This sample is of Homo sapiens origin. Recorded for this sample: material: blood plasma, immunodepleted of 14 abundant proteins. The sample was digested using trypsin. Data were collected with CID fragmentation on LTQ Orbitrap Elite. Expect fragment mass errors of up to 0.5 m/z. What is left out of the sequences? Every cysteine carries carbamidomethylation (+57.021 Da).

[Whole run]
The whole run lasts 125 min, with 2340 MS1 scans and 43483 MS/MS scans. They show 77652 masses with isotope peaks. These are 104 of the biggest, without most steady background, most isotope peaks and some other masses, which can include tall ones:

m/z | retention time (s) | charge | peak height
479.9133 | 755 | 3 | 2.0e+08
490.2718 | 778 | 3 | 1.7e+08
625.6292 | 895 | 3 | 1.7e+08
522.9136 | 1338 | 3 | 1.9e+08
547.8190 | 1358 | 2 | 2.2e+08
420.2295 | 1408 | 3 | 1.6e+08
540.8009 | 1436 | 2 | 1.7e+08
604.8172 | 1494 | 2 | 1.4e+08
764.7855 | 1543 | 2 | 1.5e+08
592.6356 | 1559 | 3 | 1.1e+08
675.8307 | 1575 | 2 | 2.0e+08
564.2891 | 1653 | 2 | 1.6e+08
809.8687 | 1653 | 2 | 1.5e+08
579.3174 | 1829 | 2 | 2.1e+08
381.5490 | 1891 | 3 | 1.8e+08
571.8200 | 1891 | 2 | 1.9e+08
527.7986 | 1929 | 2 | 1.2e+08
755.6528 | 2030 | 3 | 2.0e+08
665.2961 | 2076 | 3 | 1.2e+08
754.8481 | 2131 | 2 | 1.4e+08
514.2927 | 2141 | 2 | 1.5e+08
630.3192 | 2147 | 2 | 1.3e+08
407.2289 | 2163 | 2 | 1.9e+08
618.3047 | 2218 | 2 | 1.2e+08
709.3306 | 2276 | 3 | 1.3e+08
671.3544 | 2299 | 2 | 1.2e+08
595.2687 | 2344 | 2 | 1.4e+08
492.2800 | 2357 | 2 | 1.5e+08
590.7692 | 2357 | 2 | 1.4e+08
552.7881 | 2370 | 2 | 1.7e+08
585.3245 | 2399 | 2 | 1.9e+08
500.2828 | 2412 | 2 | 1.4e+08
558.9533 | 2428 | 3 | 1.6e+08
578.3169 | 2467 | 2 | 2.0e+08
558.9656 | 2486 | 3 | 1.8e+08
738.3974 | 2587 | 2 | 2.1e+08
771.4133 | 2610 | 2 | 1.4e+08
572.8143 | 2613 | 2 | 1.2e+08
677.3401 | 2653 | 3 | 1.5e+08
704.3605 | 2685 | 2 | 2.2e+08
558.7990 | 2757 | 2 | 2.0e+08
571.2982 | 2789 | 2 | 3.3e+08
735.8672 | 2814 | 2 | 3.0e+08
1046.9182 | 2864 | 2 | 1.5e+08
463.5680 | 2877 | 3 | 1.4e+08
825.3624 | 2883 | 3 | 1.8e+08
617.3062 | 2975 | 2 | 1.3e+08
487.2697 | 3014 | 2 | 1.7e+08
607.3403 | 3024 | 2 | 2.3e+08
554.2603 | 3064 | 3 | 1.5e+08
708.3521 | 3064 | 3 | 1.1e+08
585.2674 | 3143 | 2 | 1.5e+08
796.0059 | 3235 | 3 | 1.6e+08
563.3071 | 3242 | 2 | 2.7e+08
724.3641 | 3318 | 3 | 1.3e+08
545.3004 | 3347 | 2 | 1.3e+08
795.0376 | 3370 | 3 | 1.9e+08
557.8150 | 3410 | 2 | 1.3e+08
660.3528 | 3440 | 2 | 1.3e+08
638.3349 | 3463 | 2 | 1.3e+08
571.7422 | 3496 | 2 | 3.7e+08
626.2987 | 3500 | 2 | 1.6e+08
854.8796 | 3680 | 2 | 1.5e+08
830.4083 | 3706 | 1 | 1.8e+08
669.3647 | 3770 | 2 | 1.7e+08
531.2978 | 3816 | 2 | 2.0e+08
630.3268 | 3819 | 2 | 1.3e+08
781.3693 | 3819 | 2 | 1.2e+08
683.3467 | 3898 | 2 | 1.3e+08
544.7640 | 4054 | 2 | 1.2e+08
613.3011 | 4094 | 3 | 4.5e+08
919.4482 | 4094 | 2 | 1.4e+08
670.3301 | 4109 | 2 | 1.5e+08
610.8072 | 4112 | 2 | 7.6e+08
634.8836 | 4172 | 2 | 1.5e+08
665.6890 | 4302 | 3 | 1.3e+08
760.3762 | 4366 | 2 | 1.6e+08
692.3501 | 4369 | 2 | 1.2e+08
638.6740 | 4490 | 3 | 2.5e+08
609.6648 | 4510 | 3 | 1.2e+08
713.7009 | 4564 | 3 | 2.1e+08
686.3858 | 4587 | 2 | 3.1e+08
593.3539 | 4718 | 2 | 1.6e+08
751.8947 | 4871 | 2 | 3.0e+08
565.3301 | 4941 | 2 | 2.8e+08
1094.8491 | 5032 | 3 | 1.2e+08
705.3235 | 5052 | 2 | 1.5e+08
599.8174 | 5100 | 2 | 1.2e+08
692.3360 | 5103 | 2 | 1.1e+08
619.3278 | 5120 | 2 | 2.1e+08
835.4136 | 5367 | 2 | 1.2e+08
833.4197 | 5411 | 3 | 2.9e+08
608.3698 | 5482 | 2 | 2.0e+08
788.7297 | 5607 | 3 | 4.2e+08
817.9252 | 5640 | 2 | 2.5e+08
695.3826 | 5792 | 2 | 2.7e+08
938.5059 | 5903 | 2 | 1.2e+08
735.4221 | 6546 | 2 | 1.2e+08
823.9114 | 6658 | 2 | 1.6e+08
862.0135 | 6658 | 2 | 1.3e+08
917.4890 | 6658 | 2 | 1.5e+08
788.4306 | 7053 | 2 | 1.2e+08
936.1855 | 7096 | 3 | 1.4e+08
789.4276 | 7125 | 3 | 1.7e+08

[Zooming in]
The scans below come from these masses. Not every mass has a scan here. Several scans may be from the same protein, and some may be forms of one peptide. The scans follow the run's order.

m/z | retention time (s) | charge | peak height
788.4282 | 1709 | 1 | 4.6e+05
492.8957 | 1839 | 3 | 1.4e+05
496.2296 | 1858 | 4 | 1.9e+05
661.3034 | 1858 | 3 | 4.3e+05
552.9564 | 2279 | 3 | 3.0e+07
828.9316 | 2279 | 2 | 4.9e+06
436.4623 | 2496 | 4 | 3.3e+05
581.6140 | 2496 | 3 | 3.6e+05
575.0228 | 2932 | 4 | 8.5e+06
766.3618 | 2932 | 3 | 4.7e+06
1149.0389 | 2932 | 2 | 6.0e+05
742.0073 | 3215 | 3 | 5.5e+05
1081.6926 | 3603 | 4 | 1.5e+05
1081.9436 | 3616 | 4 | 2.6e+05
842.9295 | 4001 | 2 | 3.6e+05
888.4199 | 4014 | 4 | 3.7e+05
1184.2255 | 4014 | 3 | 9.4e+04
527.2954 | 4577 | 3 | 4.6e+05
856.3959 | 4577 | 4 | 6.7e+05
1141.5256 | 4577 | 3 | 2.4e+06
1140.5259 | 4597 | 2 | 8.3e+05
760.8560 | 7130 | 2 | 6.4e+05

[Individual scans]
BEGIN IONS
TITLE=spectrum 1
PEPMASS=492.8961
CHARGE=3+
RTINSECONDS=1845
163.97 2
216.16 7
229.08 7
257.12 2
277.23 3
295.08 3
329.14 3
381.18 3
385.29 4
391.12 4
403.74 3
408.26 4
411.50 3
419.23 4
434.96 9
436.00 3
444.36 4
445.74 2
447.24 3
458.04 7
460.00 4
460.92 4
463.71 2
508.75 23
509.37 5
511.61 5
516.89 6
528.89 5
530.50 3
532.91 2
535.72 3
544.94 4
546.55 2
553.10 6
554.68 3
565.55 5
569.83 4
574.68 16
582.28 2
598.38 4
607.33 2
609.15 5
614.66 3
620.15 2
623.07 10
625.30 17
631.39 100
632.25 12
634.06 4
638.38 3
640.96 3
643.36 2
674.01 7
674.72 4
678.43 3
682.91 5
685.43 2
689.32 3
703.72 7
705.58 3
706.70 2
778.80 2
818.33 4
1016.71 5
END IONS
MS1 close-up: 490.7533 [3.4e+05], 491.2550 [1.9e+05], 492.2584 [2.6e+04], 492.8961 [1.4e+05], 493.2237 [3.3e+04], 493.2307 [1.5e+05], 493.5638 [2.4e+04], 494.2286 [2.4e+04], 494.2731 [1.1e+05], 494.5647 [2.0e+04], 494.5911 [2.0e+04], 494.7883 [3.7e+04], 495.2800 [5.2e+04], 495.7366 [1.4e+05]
Identified fragments: 444.36 is y_4; 638.38 is y_6; 434.96 is y_8++; 574.68 is y_10++; 631.39 is y_11++; 216.16 is b_2
ID: SQNMFCAGHPSLK, 0.99
Source protein: Complement C1r subcomponent (C1R, P00736)

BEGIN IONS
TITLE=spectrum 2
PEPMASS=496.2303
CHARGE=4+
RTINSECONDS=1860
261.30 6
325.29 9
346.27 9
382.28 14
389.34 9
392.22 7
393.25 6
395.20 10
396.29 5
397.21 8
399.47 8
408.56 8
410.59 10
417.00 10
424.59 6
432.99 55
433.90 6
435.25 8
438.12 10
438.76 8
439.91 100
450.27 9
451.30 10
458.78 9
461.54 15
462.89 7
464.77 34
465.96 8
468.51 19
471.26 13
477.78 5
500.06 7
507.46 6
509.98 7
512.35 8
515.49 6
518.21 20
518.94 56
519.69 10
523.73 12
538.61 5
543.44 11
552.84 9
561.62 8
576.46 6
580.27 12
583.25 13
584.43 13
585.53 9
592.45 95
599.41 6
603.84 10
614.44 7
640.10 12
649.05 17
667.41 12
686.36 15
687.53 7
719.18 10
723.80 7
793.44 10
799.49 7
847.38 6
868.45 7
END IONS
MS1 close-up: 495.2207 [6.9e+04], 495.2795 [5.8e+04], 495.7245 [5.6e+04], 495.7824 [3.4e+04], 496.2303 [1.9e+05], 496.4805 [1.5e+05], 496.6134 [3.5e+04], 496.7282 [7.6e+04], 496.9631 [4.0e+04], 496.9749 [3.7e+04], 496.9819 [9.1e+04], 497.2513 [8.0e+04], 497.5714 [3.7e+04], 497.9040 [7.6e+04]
Identified fragments: 580.27 is y_5; 667.41 is y_6; 439.91 is y_8++; 518.94 is y_10++; 592.45 is y_11++; 649.05 is y_12++; 432.99 is y_12+++; 793.44 is y_14++; 397.21 is b_4; 686.36 is b_6; 799.49 is b_7; 552.84 is b_10++; 847.38 is b_16++; 450.27 is b_5-H2O; 687.53 is b_6 iso1
ID: HTASAW[Dioxidation]LM[Oxidation]SAPNSGPHNR, 0.90
Source protein: N-acetylmuramoyl-L-alanine amidase (PGLYRP2, Q96PD5)

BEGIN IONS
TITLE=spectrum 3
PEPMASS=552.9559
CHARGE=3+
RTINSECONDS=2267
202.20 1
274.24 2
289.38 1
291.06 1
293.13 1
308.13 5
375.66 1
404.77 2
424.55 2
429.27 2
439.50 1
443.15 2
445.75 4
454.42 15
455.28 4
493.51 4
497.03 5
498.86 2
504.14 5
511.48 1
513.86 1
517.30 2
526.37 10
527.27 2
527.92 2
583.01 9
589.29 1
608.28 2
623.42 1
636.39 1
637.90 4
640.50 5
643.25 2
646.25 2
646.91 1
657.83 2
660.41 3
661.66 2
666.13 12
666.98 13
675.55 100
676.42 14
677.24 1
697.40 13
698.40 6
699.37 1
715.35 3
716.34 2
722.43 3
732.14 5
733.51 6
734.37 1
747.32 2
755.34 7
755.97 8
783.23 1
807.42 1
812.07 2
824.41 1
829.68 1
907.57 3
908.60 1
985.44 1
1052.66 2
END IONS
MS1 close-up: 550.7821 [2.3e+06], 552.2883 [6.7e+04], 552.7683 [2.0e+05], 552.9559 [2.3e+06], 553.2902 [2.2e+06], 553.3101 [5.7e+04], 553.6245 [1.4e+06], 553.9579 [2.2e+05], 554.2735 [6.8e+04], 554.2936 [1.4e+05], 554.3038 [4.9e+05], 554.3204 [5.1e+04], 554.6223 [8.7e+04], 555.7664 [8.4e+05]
Identified fragments: 526.37 is y_5; 640.50 is y_6; 697.40 is y_7; 907.57 is y_9; 454.42 is y_9++; 583.01 is y_12++; 675.55 is y_14++; 755.34 is y_15++; 308.13 is b_2; 637.90 is y_13-H2O++; 527.27 is y_5 iso1; 698.40 is y_7 iso1; 908.60 is y_9 iso1
ID: FCGQLGSPLGNPPGKK, 0.99
Source protein: Complement C1r subcomponent (C1R, P00736)

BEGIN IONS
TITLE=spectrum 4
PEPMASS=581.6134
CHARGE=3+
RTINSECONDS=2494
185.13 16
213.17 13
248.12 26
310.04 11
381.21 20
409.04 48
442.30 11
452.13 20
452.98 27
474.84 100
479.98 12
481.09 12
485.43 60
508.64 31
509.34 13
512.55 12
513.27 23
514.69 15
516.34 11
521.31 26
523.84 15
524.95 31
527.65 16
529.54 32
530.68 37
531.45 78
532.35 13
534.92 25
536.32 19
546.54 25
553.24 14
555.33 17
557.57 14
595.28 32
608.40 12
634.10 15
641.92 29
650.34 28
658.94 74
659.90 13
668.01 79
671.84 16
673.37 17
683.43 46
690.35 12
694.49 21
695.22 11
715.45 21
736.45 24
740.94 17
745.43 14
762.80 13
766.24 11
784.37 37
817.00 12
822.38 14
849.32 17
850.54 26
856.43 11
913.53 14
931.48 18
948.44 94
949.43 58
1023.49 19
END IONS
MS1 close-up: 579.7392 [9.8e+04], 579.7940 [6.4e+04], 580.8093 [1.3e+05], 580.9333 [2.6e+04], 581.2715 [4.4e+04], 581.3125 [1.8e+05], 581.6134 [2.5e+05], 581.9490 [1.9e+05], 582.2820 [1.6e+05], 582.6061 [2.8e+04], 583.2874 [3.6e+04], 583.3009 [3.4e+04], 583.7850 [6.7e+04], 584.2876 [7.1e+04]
Identified fragments: 513.27 is y_4; 683.43 is y_6; 784.37 is y_7; 668.01 is y_12++; 736.45 is y_13++; 409.04 is b_3; 595.28 is b_4; 694.49 is b_5; 822.38 is b_7; 530.68 is b_9++; 381.21 is a_3; 553.24 is y_5-NH3 or y_14+++
ID: [Formyl]-GWHWVGAHTLGHNSR, 0.85; else another sequence or form, 0.15
Source protein: N-acetylmuramoyl-L-alanine amidase (PGLYRP2, Q96PD5)

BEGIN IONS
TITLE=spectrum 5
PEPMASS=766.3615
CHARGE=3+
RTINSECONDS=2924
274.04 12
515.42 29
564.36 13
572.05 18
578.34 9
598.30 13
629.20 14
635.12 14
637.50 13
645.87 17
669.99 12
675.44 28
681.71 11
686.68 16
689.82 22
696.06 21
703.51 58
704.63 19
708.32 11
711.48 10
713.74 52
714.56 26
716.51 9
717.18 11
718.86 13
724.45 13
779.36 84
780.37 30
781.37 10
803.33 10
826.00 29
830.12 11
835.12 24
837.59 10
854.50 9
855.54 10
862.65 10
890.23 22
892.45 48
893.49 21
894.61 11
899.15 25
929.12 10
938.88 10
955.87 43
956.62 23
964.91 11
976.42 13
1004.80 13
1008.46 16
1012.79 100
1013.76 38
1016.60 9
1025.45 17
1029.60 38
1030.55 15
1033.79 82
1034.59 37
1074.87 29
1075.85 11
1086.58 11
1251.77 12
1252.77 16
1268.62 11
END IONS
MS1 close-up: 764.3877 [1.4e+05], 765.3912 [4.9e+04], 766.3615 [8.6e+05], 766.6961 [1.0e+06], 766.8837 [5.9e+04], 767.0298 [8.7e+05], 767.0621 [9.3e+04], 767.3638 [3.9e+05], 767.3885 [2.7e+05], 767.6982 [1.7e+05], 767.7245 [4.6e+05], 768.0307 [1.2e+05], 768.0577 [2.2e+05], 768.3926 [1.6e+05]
Identified fragments: 779.36 is y_7; 892.45 is y_8; 1029.60 is y_9; 515.42 is y_9++; 572.05 is y_10++; 713.74 is y_12++; 955.87 is y_16++; 1012.79 is y_17++; 274.04 is b_2; 1008.46 is b_8; 578.34 is b_9++; 1268.62 is b_10; 703.51 is b_11++; 976.42 is b_16++; 1033.79 is b_17++; 854.50 is b_7-NH3; 635.12 is b_10++ or y_5; 780.37 is y_7 iso1; 893.49 is y_8 iso1; 1030.55 is y_9 iso1
ID: CLNNQQLHFLHIGSCQDGR, 0.99
Source protein: Complement component C6 (C6, P13671)

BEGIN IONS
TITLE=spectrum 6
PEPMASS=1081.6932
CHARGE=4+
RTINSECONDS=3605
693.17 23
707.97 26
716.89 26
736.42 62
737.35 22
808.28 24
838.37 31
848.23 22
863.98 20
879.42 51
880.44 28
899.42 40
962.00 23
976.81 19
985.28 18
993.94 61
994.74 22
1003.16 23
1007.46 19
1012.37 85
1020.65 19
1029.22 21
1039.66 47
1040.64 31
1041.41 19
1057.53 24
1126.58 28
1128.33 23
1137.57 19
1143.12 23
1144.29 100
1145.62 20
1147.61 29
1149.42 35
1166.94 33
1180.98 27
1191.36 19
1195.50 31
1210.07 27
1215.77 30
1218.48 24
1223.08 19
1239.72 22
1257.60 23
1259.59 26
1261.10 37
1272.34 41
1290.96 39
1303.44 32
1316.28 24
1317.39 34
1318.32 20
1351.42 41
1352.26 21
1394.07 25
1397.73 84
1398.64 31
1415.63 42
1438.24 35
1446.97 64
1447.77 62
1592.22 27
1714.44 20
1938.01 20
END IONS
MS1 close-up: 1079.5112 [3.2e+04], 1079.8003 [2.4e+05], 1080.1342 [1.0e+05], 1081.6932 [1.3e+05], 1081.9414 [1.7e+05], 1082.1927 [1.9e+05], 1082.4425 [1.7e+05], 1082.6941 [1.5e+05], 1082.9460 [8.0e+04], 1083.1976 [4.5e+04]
Identified fragments: 736.42 is y_6; 899.42 is y_7; 1057.53 is y_9; 1144.29 is y_10; 1272.34 is y_11; 716.89 is y_12++; 1149.42 is y_30+++; 808.28 is b_6; 879.42 is b_7; 1180.98 is b_21++; 1317.39 is b_23++; 1446.97 is b_25++; 1714.44 is y_30-H2O++; 1126.58 is y_19++ or y_10-H2O; 737.35 is y_6 iso1; 880.44 is b_7 iso1
ID: FDPCQCAPCPNNGRPTLSGTECLCVCQSGTYGENCEK, 0.90
Source protein: Complement component C6 (C6, P13671)

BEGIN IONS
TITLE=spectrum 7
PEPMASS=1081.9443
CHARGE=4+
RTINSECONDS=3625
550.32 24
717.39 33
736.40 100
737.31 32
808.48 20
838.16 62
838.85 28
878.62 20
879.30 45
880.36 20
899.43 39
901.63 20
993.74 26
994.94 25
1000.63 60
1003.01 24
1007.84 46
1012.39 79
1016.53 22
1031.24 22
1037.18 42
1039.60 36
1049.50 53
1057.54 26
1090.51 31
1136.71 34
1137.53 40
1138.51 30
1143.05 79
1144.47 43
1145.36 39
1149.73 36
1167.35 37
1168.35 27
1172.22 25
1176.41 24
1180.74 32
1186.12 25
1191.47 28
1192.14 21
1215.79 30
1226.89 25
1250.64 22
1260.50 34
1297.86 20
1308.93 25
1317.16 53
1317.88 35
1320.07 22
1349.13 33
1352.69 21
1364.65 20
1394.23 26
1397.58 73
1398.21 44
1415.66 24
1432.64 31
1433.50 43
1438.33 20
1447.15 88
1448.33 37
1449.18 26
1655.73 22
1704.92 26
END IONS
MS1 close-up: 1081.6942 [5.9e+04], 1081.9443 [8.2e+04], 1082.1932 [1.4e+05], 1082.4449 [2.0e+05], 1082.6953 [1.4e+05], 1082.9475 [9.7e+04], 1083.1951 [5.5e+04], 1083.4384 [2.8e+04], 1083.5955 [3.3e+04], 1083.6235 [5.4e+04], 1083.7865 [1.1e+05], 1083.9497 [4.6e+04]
Identified fragments: 550.32 is y_4; 736.40 is y_6; 899.43 is y_7; 1000.63 is y_8; 1057.54 is y_9; 1144.47 is y_10; 1432.64 is y_12; 1226.89 is y_21++; 1031.24 is y_27+++; 808.48 is b_6; 879.30 is b_7; 838.16 is b_14++; 993.74 is b_17++; 1037.18 is b_18++; 1180.74 is b_21++; 1260.50 is b_22++; 1317.16 is b_23++; 1415.66 is y_12-NH3; 737.31 is y_6 iso1; 880.36 is b_7 iso1; 1145.36 is y_10 iso1
ID: FDPCQCAPCPNNGRPTLSGTECLCVCQSGTYGENCEK with an M+1 precursor, 0.75; else FDPCQCAPCPNN[Deamidated]GRPTLSGTECLCVCQSGTYGENCEK, 0.05; else another sequence or form, 0.20
Source protein: Complement component C6 (C6, P13671), if the peptide is right

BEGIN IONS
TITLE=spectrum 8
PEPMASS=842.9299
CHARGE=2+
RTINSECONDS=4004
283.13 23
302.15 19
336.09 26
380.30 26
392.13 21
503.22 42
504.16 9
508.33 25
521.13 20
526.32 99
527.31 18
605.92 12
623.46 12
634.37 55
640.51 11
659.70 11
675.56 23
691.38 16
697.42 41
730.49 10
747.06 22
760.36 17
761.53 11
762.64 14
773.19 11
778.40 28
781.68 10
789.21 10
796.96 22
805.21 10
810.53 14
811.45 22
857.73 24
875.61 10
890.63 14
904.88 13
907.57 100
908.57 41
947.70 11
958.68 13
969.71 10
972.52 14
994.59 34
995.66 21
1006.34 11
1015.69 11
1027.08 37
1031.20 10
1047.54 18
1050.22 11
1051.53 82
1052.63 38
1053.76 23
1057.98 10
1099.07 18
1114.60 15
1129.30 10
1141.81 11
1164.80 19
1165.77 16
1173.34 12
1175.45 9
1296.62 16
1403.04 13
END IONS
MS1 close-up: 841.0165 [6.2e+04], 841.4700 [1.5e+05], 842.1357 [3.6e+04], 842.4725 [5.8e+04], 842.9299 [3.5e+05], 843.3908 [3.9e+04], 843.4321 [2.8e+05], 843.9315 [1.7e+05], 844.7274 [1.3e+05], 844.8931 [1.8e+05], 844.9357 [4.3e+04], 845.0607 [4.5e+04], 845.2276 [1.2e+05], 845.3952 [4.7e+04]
Against scan 3, this peptide measures about 28.00 Da heavier. Shared peaks include scan 3's y_5, y_6, y_7, y_9 and y_14++. Moved by the same mass: that scan's b_2 to 336.09.
Identified fragments: 526.32 is y_5; 640.51 is y_6; 697.42 is y_7; 810.53 is y_8; 907.57 is y_9; 994.59 is y_10; 1051.53 is y_11; 1164.80 is y_12; 675.56 is y_14++; 336.09 is b_2; 521.13 is b_4; 634.37 is b_5; 691.38 is b_6; 778.40 is b_7; 508.33 is y_5-H2O; 503.22 is b_4-H2O; 760.36 is b_7-H2O; 527.31 is y_5 iso1; 908.57 is y_9 iso1; 995.66 is y_10 iso1; 1052.63 is y_11 iso1; 1165.77 is y_12 iso1
ID: [Formyl]-FCGQLGSPLGNPPGKK, 0.85; else another sequence or form, 0.15
Source protein: Complement C1r subcomponent (C1R, P00736)

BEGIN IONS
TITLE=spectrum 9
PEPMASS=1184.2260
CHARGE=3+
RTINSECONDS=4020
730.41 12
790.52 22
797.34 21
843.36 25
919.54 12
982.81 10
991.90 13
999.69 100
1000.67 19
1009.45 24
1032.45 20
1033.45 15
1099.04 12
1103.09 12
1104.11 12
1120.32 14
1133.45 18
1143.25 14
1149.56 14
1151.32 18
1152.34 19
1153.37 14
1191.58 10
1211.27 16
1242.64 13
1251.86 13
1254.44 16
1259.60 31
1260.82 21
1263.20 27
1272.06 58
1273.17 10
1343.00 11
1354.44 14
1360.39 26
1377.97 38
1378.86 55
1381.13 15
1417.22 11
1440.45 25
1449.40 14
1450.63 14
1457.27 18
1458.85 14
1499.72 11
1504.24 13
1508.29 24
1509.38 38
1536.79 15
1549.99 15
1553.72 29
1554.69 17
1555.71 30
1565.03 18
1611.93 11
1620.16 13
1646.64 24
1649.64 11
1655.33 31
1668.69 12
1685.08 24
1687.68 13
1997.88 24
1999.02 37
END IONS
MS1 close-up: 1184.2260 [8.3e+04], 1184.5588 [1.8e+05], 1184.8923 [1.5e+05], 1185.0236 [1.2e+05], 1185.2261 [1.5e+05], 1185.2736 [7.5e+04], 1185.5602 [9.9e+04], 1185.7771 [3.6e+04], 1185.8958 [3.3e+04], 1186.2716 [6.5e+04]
Identified fragments: 790.52 is y_8; 919.54 is y_9; 1032.45 is y_10; 1259.60 is y_12; 843.36 is y_16++; 1997.88 is y_19; 999.69 is y_19++; 1143.25 is y_22++; 1191.58 is y_23++; 1272.06 is y_24++; 1377.97 is y_26++; 1508.29 is y_28++; 1655.33 is y_30++; 1104.11 is y_30+++; 797.34 is b_6; 1009.45 is b_8; 1440.45 is b_12; 1553.72 is b_13; 1381.13 is b_24++; 1242.64 is y_12-NH3; 1152.34 is b_9-NH3; 1033.45 is y_10 iso1; 1153.37 is b_9-NH3 iso1; 1554.69 is b_13 iso1
ID: KIYMTCPDCPSSIPTDSSNHQVLEAATESLAK, 0.90
Source protein: Fetuin-B (FETUB, Q9UGM5)

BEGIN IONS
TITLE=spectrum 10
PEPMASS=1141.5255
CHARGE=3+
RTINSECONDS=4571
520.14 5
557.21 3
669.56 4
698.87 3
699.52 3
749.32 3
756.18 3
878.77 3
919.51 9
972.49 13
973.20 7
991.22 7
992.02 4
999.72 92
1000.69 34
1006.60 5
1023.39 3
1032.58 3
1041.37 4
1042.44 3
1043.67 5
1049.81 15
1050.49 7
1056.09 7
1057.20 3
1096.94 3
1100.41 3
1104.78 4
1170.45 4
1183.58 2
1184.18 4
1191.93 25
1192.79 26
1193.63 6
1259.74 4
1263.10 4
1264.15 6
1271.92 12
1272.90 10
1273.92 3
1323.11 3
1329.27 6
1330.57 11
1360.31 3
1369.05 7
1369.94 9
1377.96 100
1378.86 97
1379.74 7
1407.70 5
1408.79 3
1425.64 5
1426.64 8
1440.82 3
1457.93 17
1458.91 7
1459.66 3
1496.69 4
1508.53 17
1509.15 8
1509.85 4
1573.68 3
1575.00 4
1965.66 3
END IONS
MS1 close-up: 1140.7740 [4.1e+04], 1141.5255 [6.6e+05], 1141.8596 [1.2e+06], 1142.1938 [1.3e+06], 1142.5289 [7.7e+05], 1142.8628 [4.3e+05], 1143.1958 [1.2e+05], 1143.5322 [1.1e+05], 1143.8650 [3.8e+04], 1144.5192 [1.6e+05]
Compared with scan 9, the neutral mass is about 128.10 Da lighter. The peaks in common include scan 9's y_9, y_10, y_12, y_19++, y_23++, y_24++, y_26++ and y_28++. Moved by the same mass: that scan's b_13 to 1425.64 (b_12 here).
Identified fragments: 919.51 is y_9; 1032.58 is y_10; 1259.74 is y_12; 999.72 is y_19++; 1056.09 is y_20++; 1191.93 is y_23++; 1271.92 is y_24++; 1329.27 is y_25++; 1377.96 is y_26++; 1457.93 is y_27++; 972.49 is y_27+++; 1508.53 is y_28++; 1573.68 is y_29++; 1049.81 is y_29+++; 1041.37 is b_8; 1425.64 is b_12; 1023.39 is b_8-H2O; 1407.70 is b_12-H2O; 1042.44 is b_8 iso1; 1408.79 is b_12-H2O iso1
ID: IYMTCPDCPSSIPTDSSNHQVLEAATESLAK, 0.90
Source protein: Fetuin-B (FETUB, Q9UGM5)

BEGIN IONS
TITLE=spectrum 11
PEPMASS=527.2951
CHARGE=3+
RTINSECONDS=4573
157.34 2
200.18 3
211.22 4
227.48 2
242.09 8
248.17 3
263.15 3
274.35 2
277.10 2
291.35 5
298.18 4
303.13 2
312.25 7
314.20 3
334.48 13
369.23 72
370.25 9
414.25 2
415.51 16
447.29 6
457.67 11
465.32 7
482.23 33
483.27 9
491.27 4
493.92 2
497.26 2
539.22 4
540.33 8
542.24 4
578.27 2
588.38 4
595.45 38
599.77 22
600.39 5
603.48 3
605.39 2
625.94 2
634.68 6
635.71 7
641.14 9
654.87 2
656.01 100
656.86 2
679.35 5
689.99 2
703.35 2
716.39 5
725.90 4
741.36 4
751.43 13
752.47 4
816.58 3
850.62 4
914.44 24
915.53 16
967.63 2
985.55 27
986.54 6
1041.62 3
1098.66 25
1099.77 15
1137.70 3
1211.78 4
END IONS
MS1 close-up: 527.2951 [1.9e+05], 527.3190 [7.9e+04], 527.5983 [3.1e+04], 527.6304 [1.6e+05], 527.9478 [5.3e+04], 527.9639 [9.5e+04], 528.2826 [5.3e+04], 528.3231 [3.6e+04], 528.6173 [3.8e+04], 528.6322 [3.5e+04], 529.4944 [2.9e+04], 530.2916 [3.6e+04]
Identified fragments: 312.25 is y_2; 369.23 is y_3; 482.23 is y_4; 595.45 is y_5; 298.18 is y_5++; 415.51 is y_7++; 1041.62 is y_9; 599.77 is y_10++; 656.01 is y_11++; 539.22 is b_5; 751.43 is b_7; 914.44 is b_8; 457.67 is b_8++; 985.55 is b_9; 1098.66 is b_10; 1211.78 is b_11; 465.32 is y_4-NH3; 967.63 is b_9-H2O; 370.25 is y_3 iso1; 483.27 is y_4 iso1; 752.47 is b_7 iso1; 915.53 is b_8 iso1; 986.54 is b_9 iso1; 1099.77 is b_10 iso1
ID: [Formyl]-AGLLRPDYALLGHR, 0.90
Source protein: N-acetylmuramoyl-L-alanine amidase (PGLYRP2, Q96PD5)

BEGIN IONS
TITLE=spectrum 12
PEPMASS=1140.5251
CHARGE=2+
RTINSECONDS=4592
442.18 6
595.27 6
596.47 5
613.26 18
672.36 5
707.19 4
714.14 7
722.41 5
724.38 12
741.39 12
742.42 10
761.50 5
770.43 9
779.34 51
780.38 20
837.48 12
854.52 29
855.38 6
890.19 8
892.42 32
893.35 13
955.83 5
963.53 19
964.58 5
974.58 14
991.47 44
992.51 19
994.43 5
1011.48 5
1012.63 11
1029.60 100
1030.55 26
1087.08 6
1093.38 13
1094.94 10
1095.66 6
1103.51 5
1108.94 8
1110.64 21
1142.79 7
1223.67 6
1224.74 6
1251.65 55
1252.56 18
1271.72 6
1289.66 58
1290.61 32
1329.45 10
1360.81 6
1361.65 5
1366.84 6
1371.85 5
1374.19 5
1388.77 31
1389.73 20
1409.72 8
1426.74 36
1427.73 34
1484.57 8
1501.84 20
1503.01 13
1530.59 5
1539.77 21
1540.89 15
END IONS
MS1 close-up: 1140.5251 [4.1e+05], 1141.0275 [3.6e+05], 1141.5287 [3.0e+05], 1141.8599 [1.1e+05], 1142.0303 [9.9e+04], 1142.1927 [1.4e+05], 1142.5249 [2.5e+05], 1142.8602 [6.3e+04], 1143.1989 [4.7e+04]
Identified fragments: 722.41 is y_6; 779.34 is y_7; 892.42 is y_8; 1029.60 is y_9; 1289.66 is y_11; 1426.74 is y_12; 1539.77 is y_13; 770.43 is y_13++; 613.26 is b_5; 741.39 is b_6; 854.52 is b_7; 991.47 is b_8; 1251.65 is b_10; 1388.77 is b_11; 1501.84 is b_12; 1011.48 is y_9-H2O; 1271.72 is y_11-H2O; 1409.72 is y_12-NH3; 595.27 is b_5-H2O; 724.38 is b_6-NH3; 837.48 is b_7-NH3; 974.58 is b_8-NH3; 963.53 is a_8; 1223.67 is a_10; 780.38 is y_7 iso1; 855.38 is b_7 iso1; 893.35 is y_8 iso1; 992.51 is b_8 iso1; 1030.55 is y_9 iso1; 1252.56 is b_10 iso1; 1290.61 is y_11 iso1; 1389.73 is b_11 iso1; 1427.73 is y_12 iso1; 1503.01 is b_12 iso1; 1540.89 is y_13 iso1
ID: CLN[Ammonia-loss]NQQLHFLHIGSCQDGR, 0.35; else CLNNQ[Ammonia-loss]QLHFLHIGSCQDGR, 0.20; else CLNN[Ammonia-loss]QQLHFLHIGSCQDGR, 0.15; else another sequence or form, 0.30
Source protein: Complement component C6 (C6, P13671), if the peptide is right

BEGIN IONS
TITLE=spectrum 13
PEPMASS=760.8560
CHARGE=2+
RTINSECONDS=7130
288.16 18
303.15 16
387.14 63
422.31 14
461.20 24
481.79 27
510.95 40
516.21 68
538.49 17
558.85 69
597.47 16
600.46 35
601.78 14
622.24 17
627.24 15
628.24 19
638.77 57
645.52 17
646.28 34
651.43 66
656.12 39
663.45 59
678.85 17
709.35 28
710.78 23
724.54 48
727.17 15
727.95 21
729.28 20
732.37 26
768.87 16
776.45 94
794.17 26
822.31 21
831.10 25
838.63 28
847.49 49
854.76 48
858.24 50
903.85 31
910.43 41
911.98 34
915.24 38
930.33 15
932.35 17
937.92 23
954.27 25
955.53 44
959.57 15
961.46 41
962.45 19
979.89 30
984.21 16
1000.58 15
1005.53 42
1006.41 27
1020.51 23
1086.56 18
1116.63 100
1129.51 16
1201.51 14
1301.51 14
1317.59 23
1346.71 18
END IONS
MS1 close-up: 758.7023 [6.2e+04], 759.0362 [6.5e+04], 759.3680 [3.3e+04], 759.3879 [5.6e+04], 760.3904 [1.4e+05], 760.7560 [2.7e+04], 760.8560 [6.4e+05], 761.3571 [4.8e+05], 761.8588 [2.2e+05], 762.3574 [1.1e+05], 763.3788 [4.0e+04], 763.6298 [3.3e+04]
Identified fragments: 288.16 is y_2; 516.21 is y_4; 663.45 is y_5; 776.45 is y_6; 847.49 is y_7; 481.79 is y_8++; 1116.63 is y_10; 558.85 is y_10++; 638.77 is y_11++; 858.24 is b_8; 1005.53 is b_9; 1346.71 is b_12; 387.14 is b_3-H2O; 656.12 is b_6-H2O; 727.17 is b_7-H2O; 1006.41 is b_9 iso1
ID: [Formyl]-TDCPGDALFDLLR, 0.60; else T[Formyl]DCPGDALFDLLR, 0.15; else another sequence or form, 0.25
Source protein: N-acetylmuramoyl-L-alanine amidase (PGLYRP2, Q96PD5), if the peptide is right

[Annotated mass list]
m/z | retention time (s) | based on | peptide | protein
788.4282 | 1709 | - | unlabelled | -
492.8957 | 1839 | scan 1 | SQNMFCAGHPSLK | C1R
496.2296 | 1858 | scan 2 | HTASAW[Dioxidation]LM[Oxidation]SAPNSGPHNR | PGLYRP2
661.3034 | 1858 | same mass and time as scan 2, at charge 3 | HTASAW[Dioxidation]LM[Oxidation]SAPNSGPHNR | PGLYRP2
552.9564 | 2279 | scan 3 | FCGQLGSPLGNPPGKK | C1R
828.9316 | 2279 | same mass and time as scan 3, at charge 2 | FCGQLGSPLGNPPGKK | C1R
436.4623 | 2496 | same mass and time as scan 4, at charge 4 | [Formyl]-GWHWVGAHTLGHNSR | PGLYRP2
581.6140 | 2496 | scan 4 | [Formyl]-GWHWVGAHTLGHNSR | PGLYRP2
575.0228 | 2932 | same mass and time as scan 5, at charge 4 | CLNNQQLHFLHIGSCQDGR | C6
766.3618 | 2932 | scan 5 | CLNNQQLHFLHIGSCQDGR | C6
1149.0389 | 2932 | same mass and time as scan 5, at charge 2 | CLNNQQLHFLHIGSCQDGR | C6
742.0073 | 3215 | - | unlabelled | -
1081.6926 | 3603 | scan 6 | FDPCQCAPCPNNGRPTLSGTECLCVCQSGTYGENCEK | C6
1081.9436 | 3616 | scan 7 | FDPCQCAPCPNNGRPTLSGTECLCVCQSGTYGENCEK with an M+1 precursor (uncertain) | C6, if the peptide is right
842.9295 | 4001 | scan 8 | [Formyl]-FCGQLGSPLGNPPGKK | C1R
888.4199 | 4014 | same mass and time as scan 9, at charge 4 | KIYMTCPDCPSSIPTDSSNHQVLEAATESLAK | FETUB
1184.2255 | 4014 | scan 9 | KIYMTCPDCPSSIPTDSSNHQVLEAATESLAK | FETUB
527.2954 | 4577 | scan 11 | [Formyl]-AGLLRPDYALLGHR | PGLYRP2
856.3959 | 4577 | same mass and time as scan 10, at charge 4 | IYMTCPDCPSSIPTDSSNHQVLEAATESLAK | FETUB
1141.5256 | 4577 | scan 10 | IYMTCPDCPSSIPTDSSNHQVLEAATESLAK | FETUB
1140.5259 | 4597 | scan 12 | CLN[Ammonia-loss]NQQLHFLHIGSCQDGR (only a guess) | C6, if the peptide is right
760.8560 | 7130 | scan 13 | [Formyl]-TDCPGDALFDLLR (uncertain) | PGLYRP2, if the peptide is right

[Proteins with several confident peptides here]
- Scans 1, 3 and 8: 2 peptides of Complement C1r subcomponent (C1R, P00736). These scans cover residues 88-103 and 634-646 of its 705 residues.
- Scans 2, 4 and 11: 3 peptides of N-acetylmuramoyl-L-alanine amidase (PGLYRP2, Q96PD5). These scans cover residues 48-65, 462-476 and 510-523 of its 576 residues. Scan 13 may belong here too.
- Scans 5 and 6: 2 peptides of Complement component C6 (C6, P13671). These scans cover residues 518-554 and 823-841 of its 934 residues. Scans 7 and 12 may belong here too.
- Scans 9 and 10: 2 peptides of Fetuin-B (FETUB, Q9UGM5). These scans cover residues 146-177 of its 382 residues.